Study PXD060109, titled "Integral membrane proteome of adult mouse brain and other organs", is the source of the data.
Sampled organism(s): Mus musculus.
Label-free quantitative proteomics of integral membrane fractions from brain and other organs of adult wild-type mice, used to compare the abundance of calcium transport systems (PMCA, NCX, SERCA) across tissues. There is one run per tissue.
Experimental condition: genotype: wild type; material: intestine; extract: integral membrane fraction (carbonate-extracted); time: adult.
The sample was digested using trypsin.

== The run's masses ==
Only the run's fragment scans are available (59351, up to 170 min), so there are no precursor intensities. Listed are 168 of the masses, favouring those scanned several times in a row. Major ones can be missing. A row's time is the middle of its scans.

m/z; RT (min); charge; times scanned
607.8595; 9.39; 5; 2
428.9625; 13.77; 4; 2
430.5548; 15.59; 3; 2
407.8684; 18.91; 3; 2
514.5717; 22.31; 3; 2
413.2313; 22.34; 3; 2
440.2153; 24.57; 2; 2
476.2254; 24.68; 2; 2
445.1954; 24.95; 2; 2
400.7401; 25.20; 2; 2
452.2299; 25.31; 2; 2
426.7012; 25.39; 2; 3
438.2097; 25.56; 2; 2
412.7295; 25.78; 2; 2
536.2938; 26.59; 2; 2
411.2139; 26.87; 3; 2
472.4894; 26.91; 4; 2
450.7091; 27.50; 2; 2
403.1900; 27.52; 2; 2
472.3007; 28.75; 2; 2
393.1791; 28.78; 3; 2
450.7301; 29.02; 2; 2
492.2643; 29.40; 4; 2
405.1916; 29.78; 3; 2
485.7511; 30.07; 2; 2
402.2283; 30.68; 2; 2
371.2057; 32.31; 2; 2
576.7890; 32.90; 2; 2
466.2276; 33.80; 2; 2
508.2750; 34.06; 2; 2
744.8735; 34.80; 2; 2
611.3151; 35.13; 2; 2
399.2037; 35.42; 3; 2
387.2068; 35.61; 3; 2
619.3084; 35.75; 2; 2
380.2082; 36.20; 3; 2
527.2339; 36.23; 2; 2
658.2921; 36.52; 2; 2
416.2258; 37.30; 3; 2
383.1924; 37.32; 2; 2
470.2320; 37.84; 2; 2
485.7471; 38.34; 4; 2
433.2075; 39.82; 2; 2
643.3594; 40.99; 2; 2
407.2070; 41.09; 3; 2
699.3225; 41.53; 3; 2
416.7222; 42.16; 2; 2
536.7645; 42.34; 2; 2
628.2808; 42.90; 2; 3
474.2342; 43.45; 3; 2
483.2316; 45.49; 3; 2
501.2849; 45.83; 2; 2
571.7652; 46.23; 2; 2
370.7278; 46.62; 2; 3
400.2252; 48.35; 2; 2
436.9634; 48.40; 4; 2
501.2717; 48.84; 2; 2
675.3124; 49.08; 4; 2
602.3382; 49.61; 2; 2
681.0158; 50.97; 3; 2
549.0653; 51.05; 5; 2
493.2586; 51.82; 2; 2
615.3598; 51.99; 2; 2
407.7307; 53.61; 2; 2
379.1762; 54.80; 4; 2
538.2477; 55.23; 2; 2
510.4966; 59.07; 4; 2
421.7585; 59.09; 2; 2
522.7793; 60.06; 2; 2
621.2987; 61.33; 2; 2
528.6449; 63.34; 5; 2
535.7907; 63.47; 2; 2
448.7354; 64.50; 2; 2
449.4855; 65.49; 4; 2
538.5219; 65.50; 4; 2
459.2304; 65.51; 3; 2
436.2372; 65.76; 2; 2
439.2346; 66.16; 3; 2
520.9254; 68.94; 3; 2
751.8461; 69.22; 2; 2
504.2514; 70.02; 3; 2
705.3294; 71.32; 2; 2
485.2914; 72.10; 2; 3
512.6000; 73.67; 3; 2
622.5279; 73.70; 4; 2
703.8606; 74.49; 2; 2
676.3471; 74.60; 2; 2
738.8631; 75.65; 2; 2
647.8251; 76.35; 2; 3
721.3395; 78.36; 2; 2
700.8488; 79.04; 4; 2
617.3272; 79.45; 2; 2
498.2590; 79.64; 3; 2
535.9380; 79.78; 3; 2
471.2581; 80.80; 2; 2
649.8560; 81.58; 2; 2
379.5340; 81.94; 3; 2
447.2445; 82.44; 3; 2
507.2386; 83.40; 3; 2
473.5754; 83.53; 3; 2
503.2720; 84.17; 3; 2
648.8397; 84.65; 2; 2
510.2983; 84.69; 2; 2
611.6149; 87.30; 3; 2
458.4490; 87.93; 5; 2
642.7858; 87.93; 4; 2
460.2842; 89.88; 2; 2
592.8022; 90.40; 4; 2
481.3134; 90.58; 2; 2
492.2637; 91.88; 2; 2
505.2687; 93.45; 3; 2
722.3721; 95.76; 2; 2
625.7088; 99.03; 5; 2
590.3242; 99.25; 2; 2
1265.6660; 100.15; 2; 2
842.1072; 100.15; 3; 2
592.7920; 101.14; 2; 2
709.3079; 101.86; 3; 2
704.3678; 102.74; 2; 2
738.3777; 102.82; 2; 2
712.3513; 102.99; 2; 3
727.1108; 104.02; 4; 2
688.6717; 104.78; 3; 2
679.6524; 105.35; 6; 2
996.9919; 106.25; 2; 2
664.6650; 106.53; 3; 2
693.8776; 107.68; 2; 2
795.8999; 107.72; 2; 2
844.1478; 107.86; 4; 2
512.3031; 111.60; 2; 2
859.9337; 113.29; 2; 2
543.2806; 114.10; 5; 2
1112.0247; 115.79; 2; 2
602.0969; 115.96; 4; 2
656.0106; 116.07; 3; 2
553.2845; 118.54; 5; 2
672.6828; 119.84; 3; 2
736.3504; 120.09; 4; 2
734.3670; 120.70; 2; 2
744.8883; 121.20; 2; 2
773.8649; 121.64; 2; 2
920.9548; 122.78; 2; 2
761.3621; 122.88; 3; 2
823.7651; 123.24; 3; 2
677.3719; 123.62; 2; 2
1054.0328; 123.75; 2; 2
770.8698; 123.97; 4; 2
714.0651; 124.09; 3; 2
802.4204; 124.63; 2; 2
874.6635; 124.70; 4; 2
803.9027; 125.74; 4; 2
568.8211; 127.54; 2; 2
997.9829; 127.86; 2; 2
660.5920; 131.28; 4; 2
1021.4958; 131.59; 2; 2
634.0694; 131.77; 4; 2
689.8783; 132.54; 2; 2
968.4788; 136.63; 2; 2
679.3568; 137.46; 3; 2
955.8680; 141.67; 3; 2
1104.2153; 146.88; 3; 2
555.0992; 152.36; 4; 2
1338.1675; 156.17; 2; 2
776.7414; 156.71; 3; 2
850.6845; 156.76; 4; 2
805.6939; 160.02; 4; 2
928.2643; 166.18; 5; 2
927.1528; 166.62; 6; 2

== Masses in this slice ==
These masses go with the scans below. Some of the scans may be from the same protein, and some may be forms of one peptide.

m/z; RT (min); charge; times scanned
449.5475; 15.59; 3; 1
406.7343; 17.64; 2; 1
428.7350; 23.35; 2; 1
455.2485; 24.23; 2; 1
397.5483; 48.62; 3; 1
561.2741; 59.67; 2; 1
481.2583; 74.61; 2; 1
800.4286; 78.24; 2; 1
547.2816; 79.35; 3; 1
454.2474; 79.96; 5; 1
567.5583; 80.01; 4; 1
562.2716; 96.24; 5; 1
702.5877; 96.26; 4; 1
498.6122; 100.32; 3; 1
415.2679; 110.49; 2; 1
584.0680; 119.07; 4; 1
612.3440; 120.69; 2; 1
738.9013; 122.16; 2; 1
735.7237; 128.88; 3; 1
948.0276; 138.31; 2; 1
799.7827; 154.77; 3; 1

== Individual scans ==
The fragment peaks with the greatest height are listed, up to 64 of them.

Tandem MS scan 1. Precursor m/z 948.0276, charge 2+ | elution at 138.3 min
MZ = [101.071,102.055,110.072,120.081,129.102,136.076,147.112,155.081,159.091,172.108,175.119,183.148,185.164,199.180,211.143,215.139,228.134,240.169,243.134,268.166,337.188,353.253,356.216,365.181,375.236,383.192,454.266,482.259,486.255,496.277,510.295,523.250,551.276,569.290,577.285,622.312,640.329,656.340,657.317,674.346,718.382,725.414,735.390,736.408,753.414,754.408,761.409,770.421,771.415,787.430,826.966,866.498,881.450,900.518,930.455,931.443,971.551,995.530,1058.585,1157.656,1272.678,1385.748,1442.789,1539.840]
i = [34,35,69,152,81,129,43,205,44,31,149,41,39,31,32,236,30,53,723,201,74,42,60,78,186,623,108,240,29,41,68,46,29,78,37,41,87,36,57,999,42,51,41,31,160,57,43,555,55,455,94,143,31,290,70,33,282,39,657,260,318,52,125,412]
Peptide candidates:
1) IEIPGLDVSALLPSDLSR | near certain
From: Carbonic anhydrase 9 (Ca9, Q8VHB5)
Marked peaks:
imm. E: 102.055
PG internal: 155.081
y1: 175.119
IP-CO internal: 183.148
IP internal: 211.143
a2: 215.139
b2: 243.134
IPG internal: 268.166
b3: 356.216
y3: 375.236
PGLD internal: 383.192
PGLDV internal: 482.259
b5: 510.295
PGLDVS internal: 569.290
y5: 577.285
y6-H2O: 656.340
y6-NH3: 657.317
y6: 674.346
y15-H2O++: 761.409
y15++: 770.421
y7: 787.430
y16++: 826.966
y8: 900.518
y9: 971.551
b10: 995.530
y10: 1058.585
y11: 1157.656
y12: 1272.678
y13: 1385.748
y14: 1442.789
y15: 1539.840

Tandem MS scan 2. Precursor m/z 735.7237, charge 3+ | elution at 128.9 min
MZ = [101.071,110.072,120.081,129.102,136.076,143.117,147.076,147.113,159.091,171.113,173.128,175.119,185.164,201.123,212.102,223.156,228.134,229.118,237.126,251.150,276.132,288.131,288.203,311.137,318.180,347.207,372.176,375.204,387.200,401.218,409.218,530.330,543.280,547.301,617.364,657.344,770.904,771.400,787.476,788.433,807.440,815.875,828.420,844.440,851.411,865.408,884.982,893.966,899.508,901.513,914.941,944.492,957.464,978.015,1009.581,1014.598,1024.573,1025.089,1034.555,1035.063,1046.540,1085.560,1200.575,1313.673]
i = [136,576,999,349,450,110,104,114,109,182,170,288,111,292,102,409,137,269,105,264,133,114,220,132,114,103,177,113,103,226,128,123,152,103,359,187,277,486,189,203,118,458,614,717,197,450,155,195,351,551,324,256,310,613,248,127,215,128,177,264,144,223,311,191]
Peptide candidates:
1) LGFTVFAGVLDKEGPGAEELR | near certain
From: Estradiol 17-beta-dehydrogenase 2 (Hsd17b2, P51658)
Marked peaks:
imm. F: 120.081
a2: 143.117
b2: 171.113
y1: 175.119
GPG internal: 212.102
AGV internal: 228.134
FAG internal: 276.132
y2: 288.203
b3: 318.180
EEL internal: 372.176
VFAG internal: 375.204
b4-H2O: 401.218
y10++: 543.280
y12++: 657.344
y15++: 770.904
y7: 771.400
y8: 828.420
y16++: 844.440
y17++: 893.966
y18++: 944.492
y9: 957.464
y20++: 1046.540
y10: 1085.560
y11: 1200.575
y12: 1313.673

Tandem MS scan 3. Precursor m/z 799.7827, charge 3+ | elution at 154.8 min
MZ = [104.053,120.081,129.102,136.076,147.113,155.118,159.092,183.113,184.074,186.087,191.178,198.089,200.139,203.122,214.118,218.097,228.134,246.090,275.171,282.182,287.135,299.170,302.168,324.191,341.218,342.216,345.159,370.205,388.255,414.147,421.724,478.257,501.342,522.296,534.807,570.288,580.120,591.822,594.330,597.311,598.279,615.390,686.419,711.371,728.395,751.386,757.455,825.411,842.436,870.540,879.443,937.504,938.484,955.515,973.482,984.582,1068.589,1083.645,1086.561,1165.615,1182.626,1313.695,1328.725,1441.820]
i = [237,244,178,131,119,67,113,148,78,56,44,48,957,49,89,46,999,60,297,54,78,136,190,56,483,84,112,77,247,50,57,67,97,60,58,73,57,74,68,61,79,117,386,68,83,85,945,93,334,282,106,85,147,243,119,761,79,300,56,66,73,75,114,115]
Peptide candidates:
1) NLLGSATNAILNMVNIAANILGAK as its M+1 isotope | near certain
From: SUN domain-containing ossification factor (Suco, Q8C341)
Marked peaks:
imm. M: 104.053
y1-H2O: 129.102
y1: 147.113
NA internal: 186.087
a2: 200.139
VN internal: 214.118
NM-CO internal: 218.097
b2: 228.134
NM internal: 246.090
y3: 275.171
ATN internal: 287.135
NAI internal: 299.170
b3-NH3: 324.191
b3: 341.218
NMV internal: 345.159
NIAA internal: 370.205
y4: 388.255
y5: 501.342
y7: 686.419
y8: 757.455
b9-NH3: 825.411
b9: 842.436
y9: 870.540
b10-H2O: 937.504
b10: 955.515
y10: 984.582
y11: 1083.645
b12-NH3: 1165.615
b13: 1313.695
y13: 1328.725
y14: 1441.820

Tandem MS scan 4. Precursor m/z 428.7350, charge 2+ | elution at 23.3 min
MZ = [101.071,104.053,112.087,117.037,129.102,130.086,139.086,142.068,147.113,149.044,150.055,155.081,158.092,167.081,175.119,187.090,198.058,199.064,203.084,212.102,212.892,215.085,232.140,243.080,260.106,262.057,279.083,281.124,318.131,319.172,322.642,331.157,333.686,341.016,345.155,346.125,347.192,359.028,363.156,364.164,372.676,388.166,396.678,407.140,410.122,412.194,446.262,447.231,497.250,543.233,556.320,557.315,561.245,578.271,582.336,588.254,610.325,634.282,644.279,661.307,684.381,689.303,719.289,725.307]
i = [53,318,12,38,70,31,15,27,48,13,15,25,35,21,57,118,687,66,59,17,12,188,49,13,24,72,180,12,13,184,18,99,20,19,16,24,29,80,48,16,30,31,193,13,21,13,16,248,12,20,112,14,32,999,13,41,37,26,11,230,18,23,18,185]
Peptide candidates:
1) ATQPLNGR | very likely
From: Carbonic anhydrase 9 (Ca9, Q8VHB5)
Marked peaks:
imm. Q: 101.071
imm. R-NH3: 112.087
b2-H2O: 155.081
y1-NH3: 158.092
y1: 175.119
y2: 232.140
y5: 556.320
y6: 684.381
Probably mixed in: MM[+15.9949]MQSGR, 2+, precursor 428.68. Ions: b2 279.083, y3 319.172, b3 410.122, y4 447.231, y5 578.271, y6 725.307

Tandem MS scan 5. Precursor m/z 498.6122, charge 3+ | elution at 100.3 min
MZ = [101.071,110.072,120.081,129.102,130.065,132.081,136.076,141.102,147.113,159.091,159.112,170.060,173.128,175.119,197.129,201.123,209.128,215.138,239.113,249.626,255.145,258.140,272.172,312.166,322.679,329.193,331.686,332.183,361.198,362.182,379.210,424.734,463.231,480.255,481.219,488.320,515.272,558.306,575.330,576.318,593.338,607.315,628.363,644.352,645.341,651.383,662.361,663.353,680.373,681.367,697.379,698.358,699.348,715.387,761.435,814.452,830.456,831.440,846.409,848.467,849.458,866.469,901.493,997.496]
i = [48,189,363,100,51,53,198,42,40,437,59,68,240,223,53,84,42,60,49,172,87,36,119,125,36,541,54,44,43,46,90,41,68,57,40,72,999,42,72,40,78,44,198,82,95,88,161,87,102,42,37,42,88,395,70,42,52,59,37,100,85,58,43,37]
Peptide candidates:
1) QLHTLSVSLWGPR | near certain
From: Carbonic anhydrase 9 (Ca9, Q8VHB5)
Marked peaks:
a1: 101.071
imm. H: 110.072
imm. W: 159.091
LS-CO internal: 173.128
y1: 175.119
TL-H2O internal: 197.129
LS internal: 201.123
TL internal: 215.138
HT internal: 239.113
y4-NH3++: 249.626
y2-NH3: 255.145
y4++: 258.140
y2: 272.172
y3-NH3: 312.166
y3: 329.193
b6-H2O++: 331.686
b6-NH3++: 332.183
b3-H2O: 361.198
b3-NH3: 362.182
b3: 379.210
b8-H2O++: 424.734
b4-NH3: 463.231
b4: 480.255
y4: 515.272
y10++: 558.306
b5-H2O: 575.330
b5-NH3: 576.318
b5: 593.338
y5: 628.363
b6-H2O: 662.361
b6-NH3: 663.353
b6: 680.373
y6-H2O: 697.379
y6-NH3: 698.358
y6: 715.387
b7-H2O: 761.435
y7: 814.452
b8-H2O: 848.467
b8-NH3: 849.458
b8: 866.469
y8: 901.493

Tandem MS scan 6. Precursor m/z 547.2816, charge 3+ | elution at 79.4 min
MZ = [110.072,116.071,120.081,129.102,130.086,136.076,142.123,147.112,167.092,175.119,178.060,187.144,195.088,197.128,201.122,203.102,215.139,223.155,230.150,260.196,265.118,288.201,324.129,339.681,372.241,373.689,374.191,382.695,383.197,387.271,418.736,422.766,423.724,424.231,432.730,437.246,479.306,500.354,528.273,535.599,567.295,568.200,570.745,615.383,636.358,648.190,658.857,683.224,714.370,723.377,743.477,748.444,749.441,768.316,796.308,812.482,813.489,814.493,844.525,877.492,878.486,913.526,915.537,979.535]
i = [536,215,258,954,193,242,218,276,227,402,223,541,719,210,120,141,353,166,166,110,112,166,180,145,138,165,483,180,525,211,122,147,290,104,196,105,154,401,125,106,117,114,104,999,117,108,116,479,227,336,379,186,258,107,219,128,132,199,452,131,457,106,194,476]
Peptide candidates:
1) GHEEDDITKDIVLR | near certain
From: Wolframin (Wfs1, P56695)
Marked peaks:
imm. H: 110.072
a2: 167.092
y1: 175.119
IT-CO internal: 187.144
b2: 195.088
IT-H2O internal: 197.128
IT internal: 215.139
TK internal: 230.150
y2: 288.201
b3: 324.129
y6++: 372.241
y3: 387.271
y7++: 422.766
y8++: 479.306
y4: 500.354
y13+++: 528.273
b5: 568.200
b10++: 570.745
y5: 615.383
y11++: 658.857
b6: 683.224
y12-H2O++: 714.370
y12++: 723.377
y6: 743.477
a7: 768.316
b7: 796.308
y7: 844.525

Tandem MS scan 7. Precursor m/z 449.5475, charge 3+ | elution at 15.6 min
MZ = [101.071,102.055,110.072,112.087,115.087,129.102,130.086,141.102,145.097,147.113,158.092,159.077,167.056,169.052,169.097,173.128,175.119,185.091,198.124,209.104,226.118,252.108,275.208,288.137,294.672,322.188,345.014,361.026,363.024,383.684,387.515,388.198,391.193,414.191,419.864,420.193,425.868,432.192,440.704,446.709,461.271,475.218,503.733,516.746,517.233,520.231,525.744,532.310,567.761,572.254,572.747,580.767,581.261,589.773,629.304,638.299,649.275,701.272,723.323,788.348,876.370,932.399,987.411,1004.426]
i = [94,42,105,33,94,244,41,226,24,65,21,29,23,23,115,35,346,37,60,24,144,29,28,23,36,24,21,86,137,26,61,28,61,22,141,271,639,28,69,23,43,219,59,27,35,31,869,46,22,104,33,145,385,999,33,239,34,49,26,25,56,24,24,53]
Peptide candidates:
1) APQTGSREETDR | near certain
From: Wolframin (Wfs1, P56695)
Marked peaks:
imm. Q: 101.071
imm. E: 102.055
imm. R-NH3: 112.087
a2: 141.102
y1-NH3: 158.092
TG internal: 159.077
b2: 169.097
y1: 175.119
PQ-CO internal: 198.124
PQ internal: 226.118
y4-NH3++: 252.108
y3: 391.193
y11+++: 425.868
y7++: 446.709
y8++: 475.218
y9-NH3++: 517.233
y4: 520.231
y9++: 525.744
y10-H2O++: 580.767
y10-NH3++: 581.261
y10++: 589.773
y11++: 638.299
y5: 649.275
y6-NH3: 788.348
y8-NH3: 932.399

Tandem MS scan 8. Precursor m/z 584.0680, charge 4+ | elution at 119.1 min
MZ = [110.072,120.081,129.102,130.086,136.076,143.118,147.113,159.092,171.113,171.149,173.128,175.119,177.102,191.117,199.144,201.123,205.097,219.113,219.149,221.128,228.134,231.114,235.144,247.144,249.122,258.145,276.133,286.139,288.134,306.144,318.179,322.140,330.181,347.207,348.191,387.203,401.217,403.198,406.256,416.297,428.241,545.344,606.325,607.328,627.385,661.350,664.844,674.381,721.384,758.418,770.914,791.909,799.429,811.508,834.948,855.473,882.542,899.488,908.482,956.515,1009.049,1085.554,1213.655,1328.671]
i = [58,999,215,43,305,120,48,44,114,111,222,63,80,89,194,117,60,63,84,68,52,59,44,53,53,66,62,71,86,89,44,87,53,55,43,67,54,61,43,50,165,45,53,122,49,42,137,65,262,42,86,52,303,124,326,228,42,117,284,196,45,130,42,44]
Against scan 2, this peptide measures about 128.09 Da heavier. The peaks in common include scan 2's b2 and b3. Shifted by that mass: that scan's y2 to 416.297 (y3 here), y7 to 899.488 (y8 here), y8 to 956.515 (y9 here), y9 to 1085.554 (y10 here), y10 to 1213.655 (y11 here).
Peptide candidates:
1) LGFTVFAGVLDKEGPGAEELRK | near certain
From: Estradiol 17-beta-dehydrogenase 2 (Hsd17b2, P51658)
Marked peaks:
imm. F: 120.081
y1-H2O: 129.102
y1-NH3: 130.086
a2: 143.118
y1: 147.113
b2: 171.113
TV-CO internal: 173.128
GF-CO internal: 177.102
FA-CO internal: 191.117
TV internal: 201.123
GF internal: 205.097
FA internal: 219.113
VF-CO internal: 219.149
FT-CO internal: 221.128
AGV internal: 228.134
FT-H2O internal: 231.114
VF internal: 247.144
FT internal: 249.122
KE internal: 258.145
FAG internal: 276.133
GFT-H2O internal: 288.134
GFT internal: 306.144
b3: 318.179
FTV-H2O internal: 330.181
FTV internal: 348.191
b4-H2O: 401.217
y3: 416.297
y4: 545.344
y11++: 607.328
y12++: 664.844
y5: 674.381
y13++: 721.384
y14++: 770.914
y15++: 799.429
y16++: 834.948
y8: 899.488
y17++: 908.482
y9: 956.515
y10: 1085.554
y11: 1213.655
y12: 1328.671

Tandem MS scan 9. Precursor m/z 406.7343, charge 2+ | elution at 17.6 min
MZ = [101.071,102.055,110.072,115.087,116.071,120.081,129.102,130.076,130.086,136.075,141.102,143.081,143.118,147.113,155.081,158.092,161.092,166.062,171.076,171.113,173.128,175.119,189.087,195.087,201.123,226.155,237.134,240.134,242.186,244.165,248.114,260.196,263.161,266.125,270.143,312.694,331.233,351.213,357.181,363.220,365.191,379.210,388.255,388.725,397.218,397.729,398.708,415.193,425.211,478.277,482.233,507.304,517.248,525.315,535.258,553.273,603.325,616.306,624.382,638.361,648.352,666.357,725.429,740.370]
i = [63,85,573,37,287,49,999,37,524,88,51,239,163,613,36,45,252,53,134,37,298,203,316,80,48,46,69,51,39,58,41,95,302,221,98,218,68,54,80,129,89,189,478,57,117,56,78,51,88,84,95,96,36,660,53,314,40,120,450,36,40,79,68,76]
Peptide candidates:
1) STVHGALK | near certain
From: Wolframin (Wfs1, P56695)
Marked peaks:
imm. H: 110.072
y1-H2O: 129.102
y1-NH3: 130.086
y1: 147.113
a2: 161.092
b2-H2O: 171.076
TV-CO internal: 173.128
b2: 189.087
HG internal: 195.087
TV internal: 201.123
VH internal: 237.134
y2-H2O: 242.186
y2: 260.196
y5++: 263.161
HGA internal: 266.125
b3-H2O: 270.143
y6++: 312.694
y3: 331.233
y7++: 363.220
VHGA internal: 365.191
HGAL internal: 379.210
y4: 388.255
a4: 397.218
precursor-H2O++: 397.729
b4: 425.211
b5: 482.233
y5: 525.315
b6-H2O: 535.258
b6: 553.273
y6: 624.382
a7: 638.361
b7-H2O: 648.352
b7: 666.357
y7: 725.429

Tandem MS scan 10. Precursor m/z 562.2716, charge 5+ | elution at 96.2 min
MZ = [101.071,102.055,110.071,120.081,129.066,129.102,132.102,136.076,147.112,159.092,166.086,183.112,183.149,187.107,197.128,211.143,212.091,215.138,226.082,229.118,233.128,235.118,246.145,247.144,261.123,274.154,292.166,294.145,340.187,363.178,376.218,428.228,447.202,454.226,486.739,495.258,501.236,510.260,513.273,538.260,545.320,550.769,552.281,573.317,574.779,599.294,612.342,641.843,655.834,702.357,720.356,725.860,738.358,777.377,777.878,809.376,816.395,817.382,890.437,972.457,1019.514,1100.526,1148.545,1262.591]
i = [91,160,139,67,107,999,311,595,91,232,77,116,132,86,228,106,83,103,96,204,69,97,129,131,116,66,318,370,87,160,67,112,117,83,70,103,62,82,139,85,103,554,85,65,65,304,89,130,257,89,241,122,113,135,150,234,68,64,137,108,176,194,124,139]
Peptide candidates:
1) EILDHFSKDIQENYGQDYVHTQK | very likely
From: Estradiol 17-beta-dehydrogenase 2 (Hsd17b2, P51658)
Marked peaks:
imm. Q: 101.071
a1: 102.055
imm. H: 110.071
imm. F: 120.081
y1-H2O: 129.102
imm. Y: 136.076
y1: 147.112
a2: 215.138
y3: 376.218
y4-H2O: 495.258
y8-NH3++: 501.236
y4: 513.273
y9++: 538.260
y5: 612.342
y7: 890.437
y18++: 1100.526

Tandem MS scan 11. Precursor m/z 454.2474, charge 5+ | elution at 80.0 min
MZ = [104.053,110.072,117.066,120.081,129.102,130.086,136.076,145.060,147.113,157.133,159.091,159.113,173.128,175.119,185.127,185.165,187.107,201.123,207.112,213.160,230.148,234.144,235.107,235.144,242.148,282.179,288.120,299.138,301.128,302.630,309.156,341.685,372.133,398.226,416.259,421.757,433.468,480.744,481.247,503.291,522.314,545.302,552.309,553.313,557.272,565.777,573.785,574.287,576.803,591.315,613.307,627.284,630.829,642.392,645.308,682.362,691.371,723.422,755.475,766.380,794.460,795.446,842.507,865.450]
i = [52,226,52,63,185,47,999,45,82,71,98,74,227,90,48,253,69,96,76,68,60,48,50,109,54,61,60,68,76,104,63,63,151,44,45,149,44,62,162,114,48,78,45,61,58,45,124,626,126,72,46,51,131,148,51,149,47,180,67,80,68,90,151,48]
Peptide candidates:
1) LSVLQMDVTKPEQIKDAHSK | very likely
From: Estradiol 17-beta-dehydrogenase 2 (Hsd17b2, P51658)
Marked peaks:
imm. M: 104.053
imm. H: 110.072
y1-H2O: 129.102
y1-NH3: 130.086
y1: 147.113
a2: 173.128
b2: 201.123
y2: 234.144
b3-H2O: 282.179
y5: 557.272
y10++: 576.803
y12-H2O++: 682.362
y12++: 691.371
Probably mixed in: HSM[+15.9949]PYTDAVLHEIQR, 4+, precursor 453.97. Ions: y1 175.119, b3 372.133, y3 416.259, y4 545.302, y6 795.446

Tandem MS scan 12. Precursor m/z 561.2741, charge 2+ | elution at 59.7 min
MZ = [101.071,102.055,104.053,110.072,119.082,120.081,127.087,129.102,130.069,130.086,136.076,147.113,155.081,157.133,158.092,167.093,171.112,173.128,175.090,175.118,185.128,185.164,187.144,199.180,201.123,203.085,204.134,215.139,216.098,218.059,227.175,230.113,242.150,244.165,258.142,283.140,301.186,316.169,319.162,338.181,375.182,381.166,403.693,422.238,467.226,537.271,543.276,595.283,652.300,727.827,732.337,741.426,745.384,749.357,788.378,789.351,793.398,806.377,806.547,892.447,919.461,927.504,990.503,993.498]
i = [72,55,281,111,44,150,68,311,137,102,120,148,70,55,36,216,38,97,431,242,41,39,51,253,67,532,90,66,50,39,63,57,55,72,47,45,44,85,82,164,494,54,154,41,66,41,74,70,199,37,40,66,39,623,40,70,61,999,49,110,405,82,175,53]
Peptide candidates:
1) MALGPGQEYR | near certain
From: Carbonic anhydrase 9 (Ca9, Q8VHB5)
Marked peaks:
imm. Q: 101.071
imm. E: 102.055
imm. M: 104.053
GP-CO internal: 127.087
imm. Y: 136.076
GP internal: 155.081
AL-CO internal: 157.133
y1-NH3: 158.092
LG internal: 171.112
a2: 175.090
y1: 175.118
AL internal: 185.128
b2: 203.085
ALG internal: 242.150
PGQ internal: 283.140
b3: 316.169
y2: 338.181
y6++: 375.182
y7++: 403.693
y3: 467.226
y4: 595.283
y5: 652.300
y6-NH3: 732.337
y6: 749.357
y7-NH3: 789.351
y7: 806.377
y8: 919.461
y9: 990.503

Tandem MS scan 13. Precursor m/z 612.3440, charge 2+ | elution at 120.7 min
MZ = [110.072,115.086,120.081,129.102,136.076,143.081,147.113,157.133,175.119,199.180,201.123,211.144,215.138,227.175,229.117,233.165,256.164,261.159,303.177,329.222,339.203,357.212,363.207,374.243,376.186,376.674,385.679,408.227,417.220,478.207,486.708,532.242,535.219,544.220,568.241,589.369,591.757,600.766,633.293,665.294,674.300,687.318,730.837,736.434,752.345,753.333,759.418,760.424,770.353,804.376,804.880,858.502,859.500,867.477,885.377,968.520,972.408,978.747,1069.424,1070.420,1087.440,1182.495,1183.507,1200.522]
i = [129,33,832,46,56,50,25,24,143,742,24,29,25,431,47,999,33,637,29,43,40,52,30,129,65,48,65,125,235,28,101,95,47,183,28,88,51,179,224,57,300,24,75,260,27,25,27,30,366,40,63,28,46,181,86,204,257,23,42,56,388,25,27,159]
Peptide candidates:
1) AALTMFSTIIR | near certain
From: Estradiol 17-beta-dehydrogenase 2 (Hsd17b2, P51658)
Marked peaks:
a2: 115.086
imm. F: 120.081
b2: 143.081
y1: 175.119
b3: 256.164
b4-H2O: 339.203
b4: 357.212
y5: 589.369
y6: 736.434
y7: 867.477
y8: 968.520

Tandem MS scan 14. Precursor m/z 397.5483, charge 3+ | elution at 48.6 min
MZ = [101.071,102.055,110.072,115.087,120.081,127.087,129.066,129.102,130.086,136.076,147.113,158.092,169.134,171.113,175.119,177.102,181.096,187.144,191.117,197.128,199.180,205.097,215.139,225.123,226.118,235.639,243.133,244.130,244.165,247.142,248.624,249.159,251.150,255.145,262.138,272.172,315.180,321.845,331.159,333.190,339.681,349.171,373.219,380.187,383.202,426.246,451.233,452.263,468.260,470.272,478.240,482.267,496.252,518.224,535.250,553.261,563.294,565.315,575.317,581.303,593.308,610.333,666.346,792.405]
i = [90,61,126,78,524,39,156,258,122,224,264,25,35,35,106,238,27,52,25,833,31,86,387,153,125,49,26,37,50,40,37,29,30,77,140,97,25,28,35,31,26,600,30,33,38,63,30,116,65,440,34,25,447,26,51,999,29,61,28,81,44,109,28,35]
Peptide candidates:
1) KGFYPQPTPR | near certain
From: Estradiol 17-beta-dehydrogenase 2 (Hsd17b2, P51658)
Marked peaks:
imm. Q: 101.071
imm. F: 120.081
imm. Y: 136.076
y1-NH3: 158.092
y1: 175.119
y4++: 235.639
y2-NH3: 255.145
y2: 272.172
b3-H2O: 315.180
b3: 333.190
y6-NH3++: 339.681
y3: 373.219
b8-H2O++: 451.233
y4-H2O: 452.263
a4: 468.260
y4: 470.272
b4-H2O: 478.240
b4: 496.252
a5: 565.315
y5-NH3: 581.303
b5: 593.308

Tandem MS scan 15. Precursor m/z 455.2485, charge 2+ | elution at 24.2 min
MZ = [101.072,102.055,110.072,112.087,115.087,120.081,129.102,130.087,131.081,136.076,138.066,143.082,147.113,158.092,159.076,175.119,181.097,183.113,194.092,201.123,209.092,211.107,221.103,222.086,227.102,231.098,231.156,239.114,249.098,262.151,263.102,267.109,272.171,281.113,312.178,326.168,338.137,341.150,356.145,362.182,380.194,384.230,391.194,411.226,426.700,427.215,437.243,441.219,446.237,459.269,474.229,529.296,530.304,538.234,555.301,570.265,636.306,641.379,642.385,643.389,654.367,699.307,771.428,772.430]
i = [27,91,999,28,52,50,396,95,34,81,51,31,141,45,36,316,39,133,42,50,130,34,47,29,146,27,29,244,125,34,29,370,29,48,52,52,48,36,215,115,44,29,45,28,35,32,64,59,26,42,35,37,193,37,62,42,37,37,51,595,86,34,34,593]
Peptide candidates:
1) HEIANAVR | near certain
From: Dehydrodolichyl diphosphate synthase complex subunit Dhdds (Dhdds, Q99KU1)
Marked peaks:
imm. E: 102.055
imm. H: 110.072
imm. R-NH3: 112.087
y1-NH3: 158.092
y1: 175.119
a2: 239.114
b2-H2O: 249.098
b2: 267.109
b3-H2O: 362.182
b3: 380.194
y4: 459.269
y5: 530.304
b6: 636.306
y6: 643.389
y7: 772.430

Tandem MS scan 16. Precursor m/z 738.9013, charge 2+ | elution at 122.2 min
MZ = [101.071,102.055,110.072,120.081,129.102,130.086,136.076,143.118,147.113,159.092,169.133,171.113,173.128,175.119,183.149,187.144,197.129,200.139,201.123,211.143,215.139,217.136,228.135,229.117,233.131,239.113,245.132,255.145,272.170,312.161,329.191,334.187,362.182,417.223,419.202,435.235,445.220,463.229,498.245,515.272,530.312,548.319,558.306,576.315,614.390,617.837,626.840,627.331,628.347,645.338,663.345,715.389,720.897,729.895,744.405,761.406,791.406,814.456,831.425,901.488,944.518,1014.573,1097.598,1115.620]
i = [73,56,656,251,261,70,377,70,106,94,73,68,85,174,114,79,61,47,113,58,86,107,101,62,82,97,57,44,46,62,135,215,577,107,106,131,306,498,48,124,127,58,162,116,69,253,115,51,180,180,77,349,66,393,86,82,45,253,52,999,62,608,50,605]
Relative to scan 5, this peptide measures about 17.03 Da lighter. The peaks in common include that scan's y1, y2, y3, y4, y6, y7 and y8. Moved by the same mass: that scan's b3 to 362.182, b4 to 463.229, b5 to 576.315, b6 to 663.345.
Peptide candidates:
1) [-17.0265]-QLHTLSVSLWGPR | near certain
From: Carbonic anhydrase 9 (Ca9, Q8VHB5)
Marked peaks:
imm. Q: 101.071
imm. H: 110.072
imm. W: 159.092
LS-CO internal: 173.128
y1: 175.119
TL-CO internal: 187.144
a2: 197.129
LS internal: 201.123
TL internal: 215.139
HT internal: 239.113
y2-NH3: 255.145
y2: 272.170
y3: 329.191
a3: 334.187
b3: 362.182
a4: 435.235
b4-H2O: 445.220
b4: 463.229
y4-NH3: 498.245
y4: 515.272
a5: 548.319
b5: 576.315
y11-H2O++: 617.837
y11++: 626.840
b6-H2O: 645.338
b6: 663.345
y6: 715.389
precursor-H2O++: 729.895
b7-H2O: 744.405
y7: 814.456
y8: 901.488
b9-H2O: 944.518
y9: 1014.573
y10: 1115.620

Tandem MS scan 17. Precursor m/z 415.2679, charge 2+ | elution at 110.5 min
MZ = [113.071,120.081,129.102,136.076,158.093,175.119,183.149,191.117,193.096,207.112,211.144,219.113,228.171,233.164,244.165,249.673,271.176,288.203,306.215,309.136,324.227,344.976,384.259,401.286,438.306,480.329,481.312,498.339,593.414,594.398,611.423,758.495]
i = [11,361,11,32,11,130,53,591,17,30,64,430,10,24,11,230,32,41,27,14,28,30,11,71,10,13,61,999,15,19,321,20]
Peptide candidates:
1) AFLPLLR | near certain
From: Estradiol 17-beta-dehydrogenase 2 (Hsd17b2, P51658)
Marked peaks:
imm. F: 120.081
y1-NH3: 158.093
y1: 175.119
LP-CO internal: 183.149
a2: 191.117
LP internal: 211.144
b2: 219.113
y4++: 249.673
y2-NH3: 271.176
y2: 288.203
y5++: 306.215
LPL internal: 324.227
y3-NH3: 384.259
y3: 401.286
y4-H2O: 480.329
y4-NH3: 481.312
y4: 498.339
y5-NH3: 594.398
y5: 611.423
y6: 758.495

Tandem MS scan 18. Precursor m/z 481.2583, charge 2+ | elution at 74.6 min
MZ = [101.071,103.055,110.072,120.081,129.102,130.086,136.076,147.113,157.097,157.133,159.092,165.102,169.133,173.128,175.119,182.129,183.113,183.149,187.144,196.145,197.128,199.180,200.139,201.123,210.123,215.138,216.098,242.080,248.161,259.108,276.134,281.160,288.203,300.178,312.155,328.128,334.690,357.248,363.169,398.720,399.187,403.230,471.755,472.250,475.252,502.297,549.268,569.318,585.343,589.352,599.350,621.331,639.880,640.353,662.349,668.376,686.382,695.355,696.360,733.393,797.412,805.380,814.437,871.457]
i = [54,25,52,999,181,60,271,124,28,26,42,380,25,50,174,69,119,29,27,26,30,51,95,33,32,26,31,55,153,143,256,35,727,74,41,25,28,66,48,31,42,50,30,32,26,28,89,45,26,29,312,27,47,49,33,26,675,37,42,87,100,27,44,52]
Peptide candidates:
1) FQSPVDIR | near certain
From: Carbonic anhydrase 9 (Ca9, Q8VHB5)
Marked peaks:
imm. Q: 101.071
imm. F: 120.081
PV-CO internal: 169.133
y1: 175.119
PV internal: 197.128
QS internal: 216.098
b2-NH3: 259.108
b2: 276.134
y2: 288.203
y5++: 300.178
PVD internal: 312.155
y6-H2O++: 334.690
b3: 363.169
y7-H2O++: 398.720
SPVD internal: 399.187
y3: 403.230
precursor-H2O++: 472.250
y4: 502.297
y5: 599.350
y6-H2O: 668.376
y6: 686.382
y7-NH3: 797.412
y7: 814.437

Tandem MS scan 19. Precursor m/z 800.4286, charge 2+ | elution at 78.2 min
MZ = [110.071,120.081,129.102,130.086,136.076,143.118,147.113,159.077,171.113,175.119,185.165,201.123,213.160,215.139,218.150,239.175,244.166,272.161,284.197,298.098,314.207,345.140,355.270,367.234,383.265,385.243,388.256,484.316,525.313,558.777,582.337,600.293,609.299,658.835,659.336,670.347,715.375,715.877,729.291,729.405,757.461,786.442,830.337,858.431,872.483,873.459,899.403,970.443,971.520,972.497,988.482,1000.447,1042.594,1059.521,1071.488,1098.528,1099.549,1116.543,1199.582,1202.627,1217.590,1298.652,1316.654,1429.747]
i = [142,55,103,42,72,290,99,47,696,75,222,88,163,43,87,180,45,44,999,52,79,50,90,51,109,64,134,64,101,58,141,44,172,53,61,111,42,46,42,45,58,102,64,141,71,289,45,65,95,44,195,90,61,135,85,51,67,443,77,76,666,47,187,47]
Peptide candidates:
1) AVLVTGADSGFGHGLAK | near certain
From: Estradiol 17-beta-dehydrogenase 2 (Hsd17b2, P51658)
Marked peaks:
imm. H: 110.071
imm. F: 120.081
y1-H2O: 129.102
y1-NH3: 130.086
a2: 143.118
y1: 147.113
TG internal: 159.077
b2: 171.113
VL-CO internal: 185.165
y2-NH3: 201.123
VL internal: 213.160
y2: 218.150
b3: 284.197
y3-NH3: 314.207
TGAD internal: 345.140
a4: 355.270
b4: 383.265
y4: 388.256
b5: 484.316
y5: 525.313
y12++: 558.777
y6: 582.337
y13-H2O++: 600.293
y13++: 609.299
y14++: 658.835
y14++ isotope: 659.336
y15++: 715.375
y15++ isotope: 715.877
y7: 729.405
y9: 873.459
y10: 988.482
y11: 1059.521
y12-H2O: 1098.528
y12: 1116.543
y13-H2O: 1199.582
y13: 1217.590
y14-H2O: 1298.652
y14: 1316.654
y15: 1429.747

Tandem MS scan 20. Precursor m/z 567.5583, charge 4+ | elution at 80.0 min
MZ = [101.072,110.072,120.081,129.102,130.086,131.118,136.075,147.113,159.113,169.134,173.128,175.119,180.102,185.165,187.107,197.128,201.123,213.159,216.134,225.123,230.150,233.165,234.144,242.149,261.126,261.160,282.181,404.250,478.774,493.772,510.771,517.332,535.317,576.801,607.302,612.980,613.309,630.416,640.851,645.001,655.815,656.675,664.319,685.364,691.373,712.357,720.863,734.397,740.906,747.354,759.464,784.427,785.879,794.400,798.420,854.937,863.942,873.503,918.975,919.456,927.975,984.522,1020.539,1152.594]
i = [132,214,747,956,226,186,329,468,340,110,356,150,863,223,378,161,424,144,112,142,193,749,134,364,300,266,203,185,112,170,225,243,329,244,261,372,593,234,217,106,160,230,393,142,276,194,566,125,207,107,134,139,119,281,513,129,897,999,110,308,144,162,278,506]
Same neutral mass as scan 11, at another charge and at about the same time. The peaks in common include that scan's b2, y1, y2, y10++ and y12++.
Peptide candidates:
1) LSVLQMDVTKPEQIKDAHSK | near certain
From: Estradiol 17-beta-dehydrogenase 2 (Hsd17b2, P51658)
Marked peaks:
imm. Q: 101.072
imm. H: 110.072
y1-H2O: 129.102
y1-NH3: 130.086
y1: 147.113
a2: 173.128
b2: 201.123
y2-H2O: 216.134
y2: 234.144
b3-H2O: 282.181
y10++: 576.801
y11++: 640.851
y17+++: 656.675
y6: 685.364
y12++: 691.373
y13++: 740.906
y14++: 798.420
y15-H2O++: 854.937
y15++: 863.942
y16-H2O++: 918.975
y16-NH3++: 919.456
y16++: 927.975
y17++: 984.522
y10: 1152.594

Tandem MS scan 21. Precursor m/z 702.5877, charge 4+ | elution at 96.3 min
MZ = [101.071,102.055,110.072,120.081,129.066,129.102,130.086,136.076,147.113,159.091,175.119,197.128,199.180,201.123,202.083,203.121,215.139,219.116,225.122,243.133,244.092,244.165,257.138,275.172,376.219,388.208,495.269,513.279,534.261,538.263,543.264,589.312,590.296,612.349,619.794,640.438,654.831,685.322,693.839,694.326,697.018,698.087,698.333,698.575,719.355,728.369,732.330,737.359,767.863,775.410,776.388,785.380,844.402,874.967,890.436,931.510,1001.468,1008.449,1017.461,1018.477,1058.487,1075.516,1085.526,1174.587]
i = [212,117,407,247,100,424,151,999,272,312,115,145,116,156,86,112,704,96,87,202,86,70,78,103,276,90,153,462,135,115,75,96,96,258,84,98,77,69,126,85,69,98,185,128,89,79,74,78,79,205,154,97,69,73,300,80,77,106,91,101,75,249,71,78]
Same neutral mass as scan 10, at another charge and at about the same time. The peaks in common include that scan's y1, y3, y4, y5, y7 and y9++.
Peptide candidates:
1) EILDHFSKDIQENYGQDYVHTQK | near certain
From: Estradiol 17-beta-dehydrogenase 2 (Hsd17b2, P51658)
Marked peaks:
imm. Q: 101.071
a1: 102.055
imm. H: 110.072
imm. F: 120.081
y1-H2O: 129.102
y1-NH3: 130.086
imm. Y: 136.076
y1: 147.113
a2: 215.139
b2-H2O: 225.122
b2: 243.133
EN internal: 244.092
y2: 275.172
y3: 376.219
y6++: 388.208
y4-H2O: 495.269
y4: 513.279
b9-H2O++: 534.261
y9++: 538.263
b9++: 543.264
b5-H2O: 590.296
y5: 612.349
y10++: 619.794
b11-H2O++: 654.831
precursor-H2O++++: 698.087
precursor-NH3++++: 698.333
b12-H2O++: 719.355
y12-H2O++: 732.330
b6-H2O: 737.359
y6: 775.410
b13++: 785.380
y7: 890.436
y8-NH3: 1001.468
b17-NH3++: 1008.449
y9-NH3: 1058.487
y9: 1075.516
b9: 1085.526

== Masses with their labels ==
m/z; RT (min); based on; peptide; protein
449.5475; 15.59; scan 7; APQTGSREETDR; Wfs1
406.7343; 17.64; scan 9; STVHGALK; Wfs1
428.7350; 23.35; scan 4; ATQPLNGR; Ca9
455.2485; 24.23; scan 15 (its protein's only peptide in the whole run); HEIANAVR; Dhdds (rests on one peptide)
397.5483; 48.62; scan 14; KGFYPQPTPR; Hsd17b2
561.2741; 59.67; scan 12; MALGPGQEYR; Ca9
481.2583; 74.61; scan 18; FQSPVDIR; Ca9
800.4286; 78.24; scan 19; AVLVTGADSGFGHGLAK; Hsd17b2
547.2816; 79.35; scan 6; GHEEDDITKDIVLR; Wfs1
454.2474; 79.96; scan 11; LSVLQMDVTKPEQIKDAHSK; Hsd17b2
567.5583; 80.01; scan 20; LSVLQMDVTKPEQIKDAHSK; Hsd17b2
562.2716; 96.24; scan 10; EILDHFSKDIQENYGQDYVHTQK; Hsd17b2
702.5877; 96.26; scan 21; EILDHFSKDIQENYGQDYVHTQK; Hsd17b2
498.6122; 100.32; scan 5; QLHTLSVSLWGPR; Ca9
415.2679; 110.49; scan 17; AFLPLLR; Hsd17b2
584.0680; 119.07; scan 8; LGFTVFAGVLDKEGPGAEELRK; Hsd17b2
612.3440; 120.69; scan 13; AALTMFSTIIR; Hsd17b2
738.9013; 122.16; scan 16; [-17.0265]-QLHTLSVSLWGPR; Ca9
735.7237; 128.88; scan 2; LGFTVFAGVLDKEGPGAEELR; Hsd17b2
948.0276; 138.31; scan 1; IEIPGLDVSALLPSDLSR; Ca9
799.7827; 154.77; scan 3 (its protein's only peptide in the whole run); NLLGSATNAILNMVNIAANILGAK as its M+1 isotope; Suco (rests on one peptide)

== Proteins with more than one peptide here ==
- Scans 1, 4, 5, 12, 16 and 18: 5 peptides of Carbonic anhydrase 9 (Ca9, Q8VHB5). These scans cover residues 139-146, 191-200, 285-302, 334-346 and 356-363 of its 437 residues.
- Scans 2, 8, 10, 11, 13, 14, 17, 19, 20 and 21: 8 peptides of Estradiol 17-beta-dehydrogenase 2 (Hsd17b2, P51658). These scans cover residues 85-101, 106-127, 133-152, 203-209, 238-248, 283-305 and 366-375 of its 381 residues.
- Scans 6, 7 and 9: 3 peptides of Wolframin (Wfs1, P56695). These scans cover residues 66-77, 792-805 and 869-876 of its 890 residues.